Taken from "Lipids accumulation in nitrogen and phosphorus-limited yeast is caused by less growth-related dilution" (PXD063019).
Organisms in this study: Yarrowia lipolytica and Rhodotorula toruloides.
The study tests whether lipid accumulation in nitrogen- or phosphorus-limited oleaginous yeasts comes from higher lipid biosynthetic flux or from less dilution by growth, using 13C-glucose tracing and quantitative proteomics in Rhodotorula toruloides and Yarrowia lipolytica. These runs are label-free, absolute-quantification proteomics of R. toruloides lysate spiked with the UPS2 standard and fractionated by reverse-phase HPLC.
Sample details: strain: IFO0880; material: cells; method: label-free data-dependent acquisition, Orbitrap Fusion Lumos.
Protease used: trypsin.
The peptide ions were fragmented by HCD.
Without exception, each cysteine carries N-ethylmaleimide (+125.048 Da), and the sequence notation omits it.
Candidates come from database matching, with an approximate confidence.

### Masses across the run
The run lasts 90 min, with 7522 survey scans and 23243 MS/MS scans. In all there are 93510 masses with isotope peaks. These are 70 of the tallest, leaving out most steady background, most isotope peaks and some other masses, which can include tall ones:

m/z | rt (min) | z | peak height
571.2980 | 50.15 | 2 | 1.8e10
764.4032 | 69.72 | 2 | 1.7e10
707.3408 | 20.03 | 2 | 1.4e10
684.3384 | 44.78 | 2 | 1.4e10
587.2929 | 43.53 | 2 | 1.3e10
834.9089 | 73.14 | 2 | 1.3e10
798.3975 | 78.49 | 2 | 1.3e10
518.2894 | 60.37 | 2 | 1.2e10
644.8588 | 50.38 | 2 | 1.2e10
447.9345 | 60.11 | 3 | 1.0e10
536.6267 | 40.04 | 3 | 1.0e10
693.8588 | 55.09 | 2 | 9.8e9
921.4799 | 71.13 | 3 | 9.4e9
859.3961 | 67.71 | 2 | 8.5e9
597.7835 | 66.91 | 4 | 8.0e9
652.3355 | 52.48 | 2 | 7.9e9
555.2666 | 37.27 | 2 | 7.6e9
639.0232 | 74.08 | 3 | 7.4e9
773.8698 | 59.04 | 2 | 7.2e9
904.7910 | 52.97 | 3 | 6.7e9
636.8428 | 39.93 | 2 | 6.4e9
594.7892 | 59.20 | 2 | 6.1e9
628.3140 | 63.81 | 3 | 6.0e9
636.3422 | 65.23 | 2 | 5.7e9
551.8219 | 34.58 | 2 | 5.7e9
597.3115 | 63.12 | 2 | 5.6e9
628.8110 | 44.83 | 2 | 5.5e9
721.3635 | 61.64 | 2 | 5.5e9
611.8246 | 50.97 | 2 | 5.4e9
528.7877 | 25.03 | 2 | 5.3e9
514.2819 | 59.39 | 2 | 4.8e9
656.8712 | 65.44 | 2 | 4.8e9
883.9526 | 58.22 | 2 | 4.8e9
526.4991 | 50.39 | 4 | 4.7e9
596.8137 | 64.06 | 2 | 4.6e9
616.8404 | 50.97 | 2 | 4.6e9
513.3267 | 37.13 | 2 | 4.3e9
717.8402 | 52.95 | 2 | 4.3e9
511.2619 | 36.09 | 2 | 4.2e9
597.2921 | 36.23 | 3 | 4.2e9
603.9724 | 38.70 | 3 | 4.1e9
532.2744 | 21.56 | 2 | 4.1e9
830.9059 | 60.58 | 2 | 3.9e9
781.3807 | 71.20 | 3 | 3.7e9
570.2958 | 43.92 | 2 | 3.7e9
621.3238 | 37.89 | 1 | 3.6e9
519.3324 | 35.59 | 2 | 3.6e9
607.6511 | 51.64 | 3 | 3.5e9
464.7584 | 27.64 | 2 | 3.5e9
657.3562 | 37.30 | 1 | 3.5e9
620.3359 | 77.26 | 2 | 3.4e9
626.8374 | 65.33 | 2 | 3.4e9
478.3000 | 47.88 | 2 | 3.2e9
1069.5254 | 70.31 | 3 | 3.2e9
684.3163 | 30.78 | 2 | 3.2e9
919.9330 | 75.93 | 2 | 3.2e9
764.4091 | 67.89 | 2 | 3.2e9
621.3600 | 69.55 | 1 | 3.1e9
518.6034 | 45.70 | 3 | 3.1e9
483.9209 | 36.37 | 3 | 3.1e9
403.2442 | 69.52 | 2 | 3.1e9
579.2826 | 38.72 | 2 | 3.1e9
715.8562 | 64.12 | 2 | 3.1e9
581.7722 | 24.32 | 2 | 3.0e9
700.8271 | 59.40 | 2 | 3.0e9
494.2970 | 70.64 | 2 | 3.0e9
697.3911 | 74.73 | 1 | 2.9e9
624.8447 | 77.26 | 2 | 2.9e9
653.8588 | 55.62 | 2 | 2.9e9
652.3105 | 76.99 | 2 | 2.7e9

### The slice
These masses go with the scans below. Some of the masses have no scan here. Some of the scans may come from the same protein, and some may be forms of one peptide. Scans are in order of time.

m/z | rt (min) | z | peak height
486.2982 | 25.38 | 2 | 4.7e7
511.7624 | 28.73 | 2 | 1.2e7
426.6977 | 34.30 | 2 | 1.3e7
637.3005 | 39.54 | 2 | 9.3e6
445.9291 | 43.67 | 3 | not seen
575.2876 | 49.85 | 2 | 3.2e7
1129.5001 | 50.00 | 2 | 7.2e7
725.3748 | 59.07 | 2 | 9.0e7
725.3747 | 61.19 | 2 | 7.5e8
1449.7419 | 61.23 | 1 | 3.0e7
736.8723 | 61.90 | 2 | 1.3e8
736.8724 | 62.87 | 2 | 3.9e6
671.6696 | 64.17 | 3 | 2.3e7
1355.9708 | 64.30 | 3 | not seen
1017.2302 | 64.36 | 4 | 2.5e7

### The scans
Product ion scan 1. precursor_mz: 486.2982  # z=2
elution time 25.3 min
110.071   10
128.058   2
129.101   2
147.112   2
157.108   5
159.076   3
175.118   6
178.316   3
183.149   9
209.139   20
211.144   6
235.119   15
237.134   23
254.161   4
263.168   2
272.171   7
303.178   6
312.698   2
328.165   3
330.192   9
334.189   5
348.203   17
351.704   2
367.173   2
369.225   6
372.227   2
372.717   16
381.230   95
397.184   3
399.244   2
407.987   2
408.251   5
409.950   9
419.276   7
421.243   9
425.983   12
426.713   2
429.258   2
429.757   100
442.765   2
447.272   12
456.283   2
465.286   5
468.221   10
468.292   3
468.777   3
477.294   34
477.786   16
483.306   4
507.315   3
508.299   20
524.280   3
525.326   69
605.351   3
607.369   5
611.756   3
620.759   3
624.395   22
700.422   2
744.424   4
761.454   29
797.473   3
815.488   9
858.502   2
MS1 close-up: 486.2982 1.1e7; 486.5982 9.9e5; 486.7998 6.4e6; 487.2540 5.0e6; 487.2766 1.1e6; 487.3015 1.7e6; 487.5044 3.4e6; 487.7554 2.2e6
Matched peaks: 175.118 [y1 +R] | 272.171 [y2 +P] | 525.326 [y4 +PR] | 263.168 [y4²⁺] | 624.395 [y5 +V] | 312.698 [y5²⁺] | 761.454 [y6 +H] | 381.230 [y6²⁺] | 858.502 [y7 +P] | 429.757 [y7²⁺] | 211.144 [b2 +LP] | 348.203 [b3 +H] | 447.272 [b4 +V] | 700.422 [b6 +PR] | 797.473 [b7 +P] | 399.244 [b7²⁺] | 157.108 [y1-H2O] | 254.161 [y2-H2O] | 507.315 [y4-H2O] | 508.299 [y4-NH3] | 607.369 [y5-NH3] | 744.424 [y6-NH3] | 372.717 [y6-NH3²⁺] | 421.243 [y7-NH3²⁺] | 330.192 [b3-H2O] | 429.258 [b4-H2O] | 183.149 [a2] | 419.276 [a4] | 477.294 [p-H2O²⁺] | 477.786 [p-NH3²⁺] | 209.139 [internal HV-CO] | 235.119 [internal PH] | 237.134 [internal HV] | 334.189 [internal PHV] | 110.071 [Imm-H]
ID: LPHVPRPR (99%)

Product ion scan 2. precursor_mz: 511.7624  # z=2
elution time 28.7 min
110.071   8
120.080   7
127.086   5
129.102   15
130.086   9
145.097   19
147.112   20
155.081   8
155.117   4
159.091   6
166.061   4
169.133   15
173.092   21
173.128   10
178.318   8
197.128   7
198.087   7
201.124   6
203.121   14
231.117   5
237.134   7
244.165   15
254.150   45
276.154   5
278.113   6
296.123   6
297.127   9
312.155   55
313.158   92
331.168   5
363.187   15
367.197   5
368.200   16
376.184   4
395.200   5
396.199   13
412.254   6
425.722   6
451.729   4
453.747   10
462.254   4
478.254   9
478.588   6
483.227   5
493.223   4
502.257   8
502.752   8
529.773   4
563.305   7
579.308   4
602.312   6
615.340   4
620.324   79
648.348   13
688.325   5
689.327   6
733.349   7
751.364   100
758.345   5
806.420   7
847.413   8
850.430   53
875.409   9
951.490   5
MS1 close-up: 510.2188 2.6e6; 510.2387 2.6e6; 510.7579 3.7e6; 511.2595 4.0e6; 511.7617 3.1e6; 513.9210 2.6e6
Matched peaks: 147.112 [y1 +K] | 276.154 [y2 +E] | 363.187 [y3 +S] | 462.254 [y4 +V] | 563.305 [y5 +T] | 620.324 [y6 +G] | 751.364 [y7 +M] | 376.184 [y7²⁺] | 850.430 [y8 +V] | 425.722 [y8²⁺] | 951.490 [y9 +T] | 173.092 [b2 +AT] | 129.102 [y1-H2O] | 130.086 [y1-NH3] | 602.312 [y6-H2O] | 733.349 [y7-H2O] | 155.081 [b2-H2O] | 254.150 [b3-H2O] | 145.097 [a2] | 244.165 [a3] | 502.752 [p-H2O²⁺] | 173.128 [internal TV-CO] | 201.124 [internal TV] | 203.121 [internal VM-CO] | 231.117 [internal VM]
ID: ATVMGTVSEK (99%)

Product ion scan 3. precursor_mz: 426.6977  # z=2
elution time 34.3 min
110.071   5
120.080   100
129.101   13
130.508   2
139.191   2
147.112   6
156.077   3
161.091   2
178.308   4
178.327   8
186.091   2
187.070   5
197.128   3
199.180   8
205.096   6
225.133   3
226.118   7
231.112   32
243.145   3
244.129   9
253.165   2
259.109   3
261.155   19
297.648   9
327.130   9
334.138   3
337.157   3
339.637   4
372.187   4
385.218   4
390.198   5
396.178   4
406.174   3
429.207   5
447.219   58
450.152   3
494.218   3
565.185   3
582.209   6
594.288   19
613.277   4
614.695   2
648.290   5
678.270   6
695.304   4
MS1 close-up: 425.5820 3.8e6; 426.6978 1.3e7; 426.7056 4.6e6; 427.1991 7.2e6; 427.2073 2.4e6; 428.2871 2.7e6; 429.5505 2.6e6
Matched peaks: 205.096 [y1 +W] | 334.138 [y2 +E] | 447.219 [y3 +L] | 406.174 [b4] | 648.290 [b6 +LE] | 429.207 [y3-H2O]
ID: YGGQLEW (35%) / none of these (65%)

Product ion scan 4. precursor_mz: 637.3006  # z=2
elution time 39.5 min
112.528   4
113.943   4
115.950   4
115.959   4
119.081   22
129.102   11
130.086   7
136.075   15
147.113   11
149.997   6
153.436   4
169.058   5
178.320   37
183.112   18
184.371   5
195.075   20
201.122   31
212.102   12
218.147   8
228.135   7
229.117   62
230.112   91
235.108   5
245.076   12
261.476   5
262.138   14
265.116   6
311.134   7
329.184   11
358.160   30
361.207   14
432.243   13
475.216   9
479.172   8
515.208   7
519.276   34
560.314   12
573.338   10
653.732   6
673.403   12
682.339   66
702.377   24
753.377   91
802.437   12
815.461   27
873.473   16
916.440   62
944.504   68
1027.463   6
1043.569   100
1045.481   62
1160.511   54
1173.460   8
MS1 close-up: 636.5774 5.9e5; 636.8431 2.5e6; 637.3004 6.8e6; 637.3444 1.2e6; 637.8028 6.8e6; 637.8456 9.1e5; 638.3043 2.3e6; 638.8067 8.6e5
Matched peaks: 147.113 [y1 +K] | 262.138 [y2 +D] | 361.207 [y3 +V] | 432.243 [y4 +A] | 519.276 [y5 +S] | 682.339 [y6 +Y] | 753.377 [y7 +A] | 916.440 [y8 +Y] | 1045.481 [y9 +E] | 1160.511 [y10 +D] | 229.117 [b2 +LD] | 358.160 [b3 +E] | 129.102 [y1-H2O] | 130.086 [y1-NH3] | 1027.463 [y9-H2O] | 201.122 [a2] | 235.108 [internal YA] | 245.076 [internal DE] | 479.172 [internal DEYA] | 136.075 [Imm-Y]
ID: LDEYAYSAVDK (99%)
Likely interfering peptide: TQVELENQIAK (2+), giving 218.147 [y2] | 230.112 [b2] | 573.338 [y5] | 702.377 [y6] | 815.461 [y7] | 944.504 [y8] | 1043.569 [y9]

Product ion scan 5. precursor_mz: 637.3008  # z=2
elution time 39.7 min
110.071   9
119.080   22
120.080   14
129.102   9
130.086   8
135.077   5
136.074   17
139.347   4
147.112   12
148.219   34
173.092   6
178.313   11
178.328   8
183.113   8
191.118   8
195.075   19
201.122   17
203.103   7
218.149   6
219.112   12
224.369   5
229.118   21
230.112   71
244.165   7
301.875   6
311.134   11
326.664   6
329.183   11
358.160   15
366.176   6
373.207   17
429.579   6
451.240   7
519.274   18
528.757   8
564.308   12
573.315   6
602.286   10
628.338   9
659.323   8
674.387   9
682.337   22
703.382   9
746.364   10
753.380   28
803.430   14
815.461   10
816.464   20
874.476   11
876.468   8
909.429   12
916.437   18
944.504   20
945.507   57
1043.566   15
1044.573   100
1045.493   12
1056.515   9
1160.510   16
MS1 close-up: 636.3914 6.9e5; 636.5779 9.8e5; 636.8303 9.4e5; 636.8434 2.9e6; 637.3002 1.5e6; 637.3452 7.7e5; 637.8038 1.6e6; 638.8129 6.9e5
Same precursor as scan 4 and at about the same time. Shared peaks include scan 4's b3, y1, y5, y6, y7, y8, y9 and y10.
Matched peaks: 147.112 [y1 +K] | 519.274 [y5] | 682.337 [y6 +Y] | 753.380 [y7 +A] | 916.437 [y8 +Y] | 1045.493 [y9 +E] | 1160.510 [y10 +D] | 229.118 [b2 +LD] | 358.160 [b3 +E] | 129.102 [y1-H2O] | 130.086 [y1-NH3] | 201.122 [a2] | 136.074 [Imm-Y]
ID: LDEYAYSAVDK (99%)
Likely interfering peptide: TQVELENQIAK (2+), giving 218.149 [y2] | 230.112 [b2] | 329.183 [b3] | 815.461 [y7] | 944.504 [y8] | 1043.566 [y9]

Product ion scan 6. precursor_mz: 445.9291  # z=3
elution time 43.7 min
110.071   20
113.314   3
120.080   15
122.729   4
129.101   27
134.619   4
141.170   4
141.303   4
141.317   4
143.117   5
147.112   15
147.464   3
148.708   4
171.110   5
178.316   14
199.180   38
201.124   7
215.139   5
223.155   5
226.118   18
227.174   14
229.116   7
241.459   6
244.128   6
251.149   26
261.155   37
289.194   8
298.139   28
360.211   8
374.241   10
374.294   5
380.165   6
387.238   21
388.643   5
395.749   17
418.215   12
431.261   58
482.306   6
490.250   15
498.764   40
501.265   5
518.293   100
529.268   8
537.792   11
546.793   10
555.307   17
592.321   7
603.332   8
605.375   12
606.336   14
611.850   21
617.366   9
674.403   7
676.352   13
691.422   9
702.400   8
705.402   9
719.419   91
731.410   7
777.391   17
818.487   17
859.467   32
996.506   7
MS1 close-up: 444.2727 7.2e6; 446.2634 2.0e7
Matched peaks: 147.112 [y1 +K] | 261.155 [y2 +N] | 374.241 [y3 +L] | 431.261 [y4 +G] | 518.293 [y5 +S] | 617.366 [y6 +V] | 731.410 [y7 +N] | 859.467 [y9 +GA] | 996.506 [y10 +H] | 498.764 [y10²⁺] | 555.307 [y11²⁺ +L] | 611.850 [y12²⁺ +L] | 227.174 [b2 +LL] | 605.375 [b6] | 719.419 [b7 +N] | 360.211 [b7²⁺] | 818.487 [b8 +V] | 129.101 [y1-H2O] | 244.128 [y2-NH3] | 501.265 [y5-NH3] | 490.250 [y10-NH3²⁺] | 546.793 [y11-NH3²⁺] | 603.332 [y12-NH3²⁺] | 702.400 [b7-NH3] | 199.180 [a2] | 691.422 [a7] | 223.155 [internal LH-CO] | 251.149 [internal LH] | 380.165 [internal HGAN] | 110.071 [Imm-H]
ID: LLLHGANVSGLNK (99%)

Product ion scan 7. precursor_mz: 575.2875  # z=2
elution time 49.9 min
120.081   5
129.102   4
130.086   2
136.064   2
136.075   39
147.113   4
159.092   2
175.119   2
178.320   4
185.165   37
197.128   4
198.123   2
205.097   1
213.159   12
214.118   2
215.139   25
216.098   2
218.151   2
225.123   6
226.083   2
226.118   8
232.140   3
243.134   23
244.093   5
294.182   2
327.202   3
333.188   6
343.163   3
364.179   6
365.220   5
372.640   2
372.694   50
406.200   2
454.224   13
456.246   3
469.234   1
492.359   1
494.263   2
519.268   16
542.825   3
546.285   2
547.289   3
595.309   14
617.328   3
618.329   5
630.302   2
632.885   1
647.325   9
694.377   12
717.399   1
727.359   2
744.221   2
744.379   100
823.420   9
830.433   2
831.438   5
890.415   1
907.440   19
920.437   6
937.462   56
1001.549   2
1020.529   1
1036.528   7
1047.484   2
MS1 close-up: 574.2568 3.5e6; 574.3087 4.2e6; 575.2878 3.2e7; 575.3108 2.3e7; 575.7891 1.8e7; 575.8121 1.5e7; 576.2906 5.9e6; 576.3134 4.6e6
Matched peaks: 175.119 [y1 +R] | 232.140 [y2 +G] | 333.188 [y3 +T] | 519.268 [y4 +W] | 647.325 [y5 +Q] | 744.379 [y6 +P] | 372.694 [y6²⁺] | 907.440 [y7 +Y] | 454.224 [y7²⁺] | 1020.529 [y8 +L] | 243.134 [b2 +EL] | 406.200 [b3 +Y] | 630.302 [y5-NH3] | 727.359 [y6-NH3] | 364.179 [y6-NH3²⁺] | 890.415 [y7-NH3] | 225.123 [b2-H2O] | 215.139 [a2] | 198.123 [internal PQ-CO] | 226.118 [internal PQ] | 136.075 [Imm-Y] | 159.092 [Imm-W]
ID: ELYPQWTGR (99%)

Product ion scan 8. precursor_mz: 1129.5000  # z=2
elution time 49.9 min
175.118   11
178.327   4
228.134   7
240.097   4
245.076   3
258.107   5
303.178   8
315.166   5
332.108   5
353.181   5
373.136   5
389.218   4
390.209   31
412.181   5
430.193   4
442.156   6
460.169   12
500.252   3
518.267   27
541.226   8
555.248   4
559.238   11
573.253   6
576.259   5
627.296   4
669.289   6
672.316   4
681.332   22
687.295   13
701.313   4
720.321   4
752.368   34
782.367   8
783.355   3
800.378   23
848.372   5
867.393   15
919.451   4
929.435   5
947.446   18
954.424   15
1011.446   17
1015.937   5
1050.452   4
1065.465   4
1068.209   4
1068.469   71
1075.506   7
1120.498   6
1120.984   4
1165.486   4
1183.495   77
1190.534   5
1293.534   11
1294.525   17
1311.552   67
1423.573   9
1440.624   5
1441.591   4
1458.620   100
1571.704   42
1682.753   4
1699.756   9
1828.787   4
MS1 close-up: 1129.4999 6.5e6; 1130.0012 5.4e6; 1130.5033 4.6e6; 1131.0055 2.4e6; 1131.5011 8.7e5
Matched peaks: 175.118 [y1 +R] | 303.178 [y2 +Q] | 390.209 [y3 +S] | 518.267 [y4 +Q] | 681.332 [y5 +Y] | 752.368 [y6 +A] | 867.393 [y7 +D] | 954.424 [y8 +S] | 1011.446 [y9 +G] | 1068.469 [y10 +G] | 1183.495 [y11 +D] | 1311.552 [y12 +Q] | 1458.620 [y13 +F] | 1571.704 [y14 +L] | 1699.756 [y15 +Q] | 1015.937 [y18²⁺ +SDE] | 1065.465 [y19²⁺ +V] | 228.134 [b3 +GAV] | 315.166 [b4 +S] | 430.193 [b5 +D] | 559.238 [b6 +E] | 687.295 [b7 +Q] | 800.378 [b8 +L] | 947.446 [b9 +F] | 1075.506 [b10 +Q] | 1190.534 [b11 +D] | 500.252 [y4-H2O] | 1050.452 [y10-H2O] | 1165.486 [y11-H2O] | 1293.534 [y12-H2O] | 1294.525 [y12-NH3] | 1441.591 [y13-NH3] | 412.181 [b5-H2O] | 541.226 [b6-H2O] | 669.289 [b7-H2O] | 782.367 [b8-H2O] | 783.355 [b8-NH3] | 929.435 [b9-H2O] | 919.451 [a9] | 1120.498 [p-H2O²⁺] | 1120.984 [p-NH3²⁺] | 240.097 [internal EQ-H2O] | 245.076 [internal DE] | 258.107 [internal EQ] | 332.108 [internal SDE] | 373.136 [internal DEQ] | 389.218 [internal QLF] | 460.169 [internal SDEQ]
ID: GAVSDEQLFQDGGSDAYQSQR (99%)

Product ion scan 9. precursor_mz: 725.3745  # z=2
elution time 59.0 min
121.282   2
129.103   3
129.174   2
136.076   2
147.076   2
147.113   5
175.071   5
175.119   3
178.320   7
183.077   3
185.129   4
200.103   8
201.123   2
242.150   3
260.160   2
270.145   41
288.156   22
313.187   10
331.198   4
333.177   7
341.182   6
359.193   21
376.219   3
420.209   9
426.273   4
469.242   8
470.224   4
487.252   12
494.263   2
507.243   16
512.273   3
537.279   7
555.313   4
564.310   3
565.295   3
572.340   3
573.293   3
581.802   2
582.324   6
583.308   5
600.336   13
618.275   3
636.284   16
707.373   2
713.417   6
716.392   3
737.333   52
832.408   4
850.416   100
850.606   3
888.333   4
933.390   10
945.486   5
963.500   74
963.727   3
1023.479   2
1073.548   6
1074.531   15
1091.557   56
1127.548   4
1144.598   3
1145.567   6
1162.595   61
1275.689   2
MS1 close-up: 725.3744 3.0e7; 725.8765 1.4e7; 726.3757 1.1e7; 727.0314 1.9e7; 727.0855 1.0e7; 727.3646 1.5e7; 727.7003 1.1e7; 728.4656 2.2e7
Matched peaks: 147.113 [y1 +K] | 333.177 [y3 +GE] | 420.209 [y4 +S] | 507.243 [y5 +S] | 636.284 [y6 +E] | 737.333 [y7 +T] | 850.416 [y8 +L] | 963.500 [y9 +I] | 1091.557 [y10 +Q] | 1162.595 [y11 +A] | 581.802 [y11²⁺] | 1275.689 [y12 +I] | 175.071 [b2 +SS] | 288.156 [b3 +I] | 359.193 [b4 +A] | 487.252 [b5 +Q] | 600.336 [b6 +I] | 713.417 [b7 +L] | 129.103 [y1-H2O] | 618.275 [y6-H2O] | 832.408 [y8-H2O] | 945.486 [y9-H2O] | 1073.548 [y10-H2O] | 1074.531 [y10-NH3] | 537.279 [y10-H2O²⁺] | 1145.567 [y11-NH3] | 573.293 [y11-NH3²⁺] | 270.145 [b3-H2O] | 341.182 [b4-H2O] | 469.242 [b5-H2O] | 470.224 [b5-NH3] | 582.324 [b6-H2O] | 583.308 [b6-NH3] | 147.076 [a2] | 260.160 [a3] | 331.198 [a4] | 572.340 [a6] | 185.129 [internal IA] | 200.103 [internal AQ] | 201.123 [internal SI] | 242.150 [internal QI] | 313.187 [internal IAQ] | 426.273 [internal IAQI]
ID: SSIAQILTESSGEK (99%)

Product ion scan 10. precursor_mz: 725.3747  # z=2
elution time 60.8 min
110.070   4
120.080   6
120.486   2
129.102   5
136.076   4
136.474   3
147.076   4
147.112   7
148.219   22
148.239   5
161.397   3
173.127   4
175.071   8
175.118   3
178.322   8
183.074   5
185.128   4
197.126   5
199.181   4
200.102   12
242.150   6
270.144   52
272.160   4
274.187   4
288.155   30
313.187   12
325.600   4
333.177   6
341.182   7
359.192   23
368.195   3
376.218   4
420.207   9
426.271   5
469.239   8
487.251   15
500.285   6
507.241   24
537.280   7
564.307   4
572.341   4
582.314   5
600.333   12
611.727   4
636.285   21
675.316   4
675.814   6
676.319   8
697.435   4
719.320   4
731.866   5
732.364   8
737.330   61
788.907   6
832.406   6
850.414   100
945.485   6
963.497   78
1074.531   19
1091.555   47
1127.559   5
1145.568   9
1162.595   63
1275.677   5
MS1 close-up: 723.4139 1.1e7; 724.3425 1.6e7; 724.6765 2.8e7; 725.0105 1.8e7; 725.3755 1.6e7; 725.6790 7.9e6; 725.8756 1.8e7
Same precursor as scan 9, but 2 min later. The peaks in common include that scan's y5, y6, y7, y8, y9, y10, y11 and y12.
Matched peaks: 147.112 [y1 +K] | 333.177 [y3 +GE] | 420.207 [y4 +S] | 507.241 [y5 +S] | 636.285 [y6 +E] | 737.330 [y7 +T] | 850.414 [y8 +L] | 963.497 [y9 +I] | 1091.555 [y10 +Q] | 1162.595 [y11 +A] | 1275.677 [y12 +I] | 175.071 [b2 +SS] | 288.155 [b3 +I] | 359.192 [b4 +A] | 487.251 [b5 +Q] | 600.333 [b6 +I] | 129.102 [y1-H2O] | 719.320 [y7-H2O] | 832.406 [y8-H2O] | 945.485 [y9-H2O] | 1074.531 [y10-NH3] | 537.280 [y10-H2O²⁺] | 1145.568 [y11-NH3] | 270.144 [b3-H2O] | 341.182 [b4-H2O] | 469.239 [b5-H2O] | 147.076 [a2] | 572.341 [a6] | 185.128 [internal IA] | 200.102 [internal AQ] | 242.150 [internal QI] | 272.160 [internal SIA] | 313.187 [internal IAQ] | 426.271 [internal IAQI]
ID: SSIAQILTESSGEK (99%)

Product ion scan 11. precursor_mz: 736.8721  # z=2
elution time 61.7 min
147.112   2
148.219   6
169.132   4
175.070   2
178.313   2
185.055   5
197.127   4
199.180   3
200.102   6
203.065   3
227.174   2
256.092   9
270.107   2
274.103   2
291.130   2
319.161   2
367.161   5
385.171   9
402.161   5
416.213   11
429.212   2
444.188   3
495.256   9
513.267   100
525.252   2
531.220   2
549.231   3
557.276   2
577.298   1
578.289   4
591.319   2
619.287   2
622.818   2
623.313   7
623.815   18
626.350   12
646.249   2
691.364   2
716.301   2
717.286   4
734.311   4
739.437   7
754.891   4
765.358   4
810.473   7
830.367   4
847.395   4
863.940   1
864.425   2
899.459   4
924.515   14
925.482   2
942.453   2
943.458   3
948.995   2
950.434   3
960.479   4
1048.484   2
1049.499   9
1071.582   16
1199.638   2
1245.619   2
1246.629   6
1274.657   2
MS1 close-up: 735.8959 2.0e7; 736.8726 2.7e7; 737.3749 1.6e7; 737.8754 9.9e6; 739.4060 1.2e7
Matched peaks: 147.112 [y1 +K] | 319.161 [y3 +GD] | 416.213 [y4 +P] | 513.267 [y5 +P] | 626.350 [y6 +L] | 739.437 [y7 +L] | 810.473 [y8 +A] | 924.515 [y9 +N] | 1071.582 [y10 +F] | 1199.638 [y11 +Q] | 203.065 [b2 +DS] | 274.103 [b3 +A] | 402.161 [b4 +Q] | 549.231 [b5 +F] | 734.311 [b7 +NA] | 847.395 [b8 +L] | 960.479 [b9 +L] | 495.256 [y5-H2O] | 591.319 [y11-H2O²⁺] | 185.055 [b2-H2O] | 256.092 [b3-H2O] | 531.220 [b5-H2O] | 646.249 [b6-NH3] | 716.301 [b7-H2O] | 717.286 [b7-NH3] | 830.367 [b8-NH3] | 943.458 [b9-NH3] | 175.070 [a2] | 199.180 [internal LL-CO] | 200.102 [internal AQ] | 227.174 [internal LL] | 270.107 [internal PGD] | 367.161 [internal PPGD]
ID: DSAQFNALLPPGDK (99%)

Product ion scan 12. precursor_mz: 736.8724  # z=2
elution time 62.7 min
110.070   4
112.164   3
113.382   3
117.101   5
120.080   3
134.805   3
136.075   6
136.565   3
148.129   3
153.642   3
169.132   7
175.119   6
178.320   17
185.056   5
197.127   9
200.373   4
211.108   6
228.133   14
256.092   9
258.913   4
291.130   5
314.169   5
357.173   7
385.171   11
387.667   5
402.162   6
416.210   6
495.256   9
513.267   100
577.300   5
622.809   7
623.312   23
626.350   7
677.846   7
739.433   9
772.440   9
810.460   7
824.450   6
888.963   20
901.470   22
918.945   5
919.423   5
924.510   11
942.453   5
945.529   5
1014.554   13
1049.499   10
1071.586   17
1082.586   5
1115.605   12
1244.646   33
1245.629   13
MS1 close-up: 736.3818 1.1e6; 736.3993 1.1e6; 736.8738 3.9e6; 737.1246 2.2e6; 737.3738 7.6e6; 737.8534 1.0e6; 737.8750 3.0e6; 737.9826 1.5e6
The same precursor as scan 11. Shared peaks include that scan's b4, y4, y5, y6, y7, y8, y9 and y10.
Matched peaks: 416.210 [y4] | 513.267 [y5 +P] | 626.350 [y6 +L] | 739.433 [y7 +L] | 810.460 [y8 +A] | 924.510 [y9 +N] | 1071.586 [y10 +F] | 402.162 [b4] | 495.256 [y5-H2O] | 185.056 [b2-H2O] | 256.092 [b3-H2O] | 942.453 [b9-H2O] | 120.080 [Imm-F]
ID: DSAQFNALLPPGDK (99%)

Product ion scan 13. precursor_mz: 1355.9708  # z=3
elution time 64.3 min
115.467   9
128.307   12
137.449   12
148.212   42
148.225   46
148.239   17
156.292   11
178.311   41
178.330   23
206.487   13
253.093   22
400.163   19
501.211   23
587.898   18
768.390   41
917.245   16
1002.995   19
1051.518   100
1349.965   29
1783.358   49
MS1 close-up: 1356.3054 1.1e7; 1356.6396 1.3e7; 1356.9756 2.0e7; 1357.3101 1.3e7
Matched peaks: 768.390 [y7] | 1002.995 [y20²⁺] | 1051.518 [y21²⁺ +P] | 1783.358 [y34²⁺] | 253.093 [b2 +DH] | 400.163 [b3 +F] | 501.211 [b4 +T] | 1349.965 [p-H2O³⁺]
ID: DHFTPYELSDASYLSTHPPPSPSSSPTQTVAPPSENPK (60%) / none of these (40%)

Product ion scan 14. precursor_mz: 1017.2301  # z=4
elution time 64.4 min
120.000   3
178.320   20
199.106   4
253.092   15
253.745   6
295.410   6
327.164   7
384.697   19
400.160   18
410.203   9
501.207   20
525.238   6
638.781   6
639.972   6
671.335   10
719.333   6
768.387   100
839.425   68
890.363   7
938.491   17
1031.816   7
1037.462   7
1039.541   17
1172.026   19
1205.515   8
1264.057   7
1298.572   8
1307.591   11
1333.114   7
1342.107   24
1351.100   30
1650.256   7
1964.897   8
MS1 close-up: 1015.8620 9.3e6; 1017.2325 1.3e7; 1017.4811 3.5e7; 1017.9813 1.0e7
Matched peaks: 671.335 [y6] | 768.387 [y7 +P] | 384.697 [y7²⁺] | 839.425 [y8 +A] | 938.491 [y9 +V] | 1039.541 [y10 +T] | 253.092 [b2 +DH] | 400.160 [b3 +F] | 501.207 [b4 +T] | 890.363 [b7 +PYE] | 1205.515 [b10 +LSD] | 638.781 [b11²⁺ +A] | 1172.026 [b21²⁺] | 1264.057 [b23²⁺ +PS] | 1307.591 [b24²⁺ +S] | 1351.100 [b25²⁺ +S] | 327.164 [y6-H2O²⁺] | 1298.572 [b24-H2O²⁺] | 1342.107 [b25-H2O²⁺] | 199.106 [internal TP]
ID: DHFTPYELSDASYLSTHPPPSPSSSPTQTVAPPSENPK (90%)

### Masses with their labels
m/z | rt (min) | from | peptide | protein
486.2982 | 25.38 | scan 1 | LPHVPRPR | Ribosomal protein (A0A061AI54)
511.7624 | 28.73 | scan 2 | ATVMGTVSEK | AP-1 complex subunit gamma (A0A0K3CII3)
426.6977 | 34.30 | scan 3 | YGGQLEW (only a guess) | BY PROTMAP: gi|472585314|gb|EMS22868.1| phosphatidylinositol transporter [Rhodosporidium toruloides NP11] (A0A0K3CJG8), if the peptide is right
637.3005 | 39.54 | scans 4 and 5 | LDEYAYSAVDK | FGENESH: predicted gene_16.2 protein (A0A0K3CRI9)
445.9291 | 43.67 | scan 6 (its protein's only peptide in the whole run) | LLLHGANVSGLNK | BY PROTMAP: gi|472583803|gb|EMS21427.1| glycoside hydrolase family 5 protein [Rhodosporidium toruloides NP11] gi|647402220|emb|CDR48502.1| RHTO0S18e01464g1_1 [Rhodosporidium toruloides] (A0A0K3CCY2) (rests on one peptide)
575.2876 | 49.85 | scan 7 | ELYPQWTGR | BY PROTMAP: gi|472585314|gb|EMS22868.1| phosphatidylinositol transporter [Rhodosporidium toruloides NP11] (A0A0K3CJG8)
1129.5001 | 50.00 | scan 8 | GAVSDEQLFQDGGSDAYQSQR | FGENESH: predicted gene_16.2 protein (A0A0K3CRI9)
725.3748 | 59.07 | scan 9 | SSIAQILTESSGEK | Ribosomal protein (A0A061AI54)
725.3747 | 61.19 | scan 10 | SSIAQILTESSGEK | Ribosomal protein (A0A061AI54)
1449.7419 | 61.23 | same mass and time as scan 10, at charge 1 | SSIAQILTESSGEK | Ribosomal protein (A0A061AI54)
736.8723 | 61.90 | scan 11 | DSAQFNALLPPGDK | Pyridoxamine 5'-phosphate oxidase putative domain-containing protein (A0A2S9ZX68)
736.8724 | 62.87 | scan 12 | DSAQFNALLPPGDK | Pyridoxamine 5'-phosphate oxidase putative domain-containing protein (A0A2S9ZX68)
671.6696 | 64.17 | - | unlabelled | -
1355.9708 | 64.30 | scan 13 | DHFTPYELSDASYLSTHPPPSPSSSPTQTVAPPSENPK (uncertain) | Pyridoxamine 5'-phosphate oxidase putative domain-containing protein (A0A2S9ZX68), if the peptide is right
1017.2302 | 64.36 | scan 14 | DHFTPYELSDASYLSTHPPPSPSSSPTQTVAPPSENPK | Pyridoxamine 5'-phosphate oxidase putative domain-containing protein (A0A2S9ZX68)

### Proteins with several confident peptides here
- Scans 1, 9 and 10: 2 peptides of Ribosomal protein (AAT19DRAFT_16003, A0A061AI54). These scans cover residues 13-26 and 57-64 of its 219 residues.
- Scans 4, 5 and 8: 2 peptides of FGENESH: predicted gene_16.2 protein (FGENESH: predicted gene_16.2, A0A0K3CRI9). These scans cover residues 1157-1177 and 1302-1312 of its 1834 residues.
- Scans 11, 12 and 14: 2 peptides of Pyridoxamine 5'-phosphate oxidase putative domain-containing protein (AAT19DRAFT_11086, A0A2S9ZX68). These scans cover residues 106-119 and 158-195 of its 297 residues. Scan 13 may belong here too.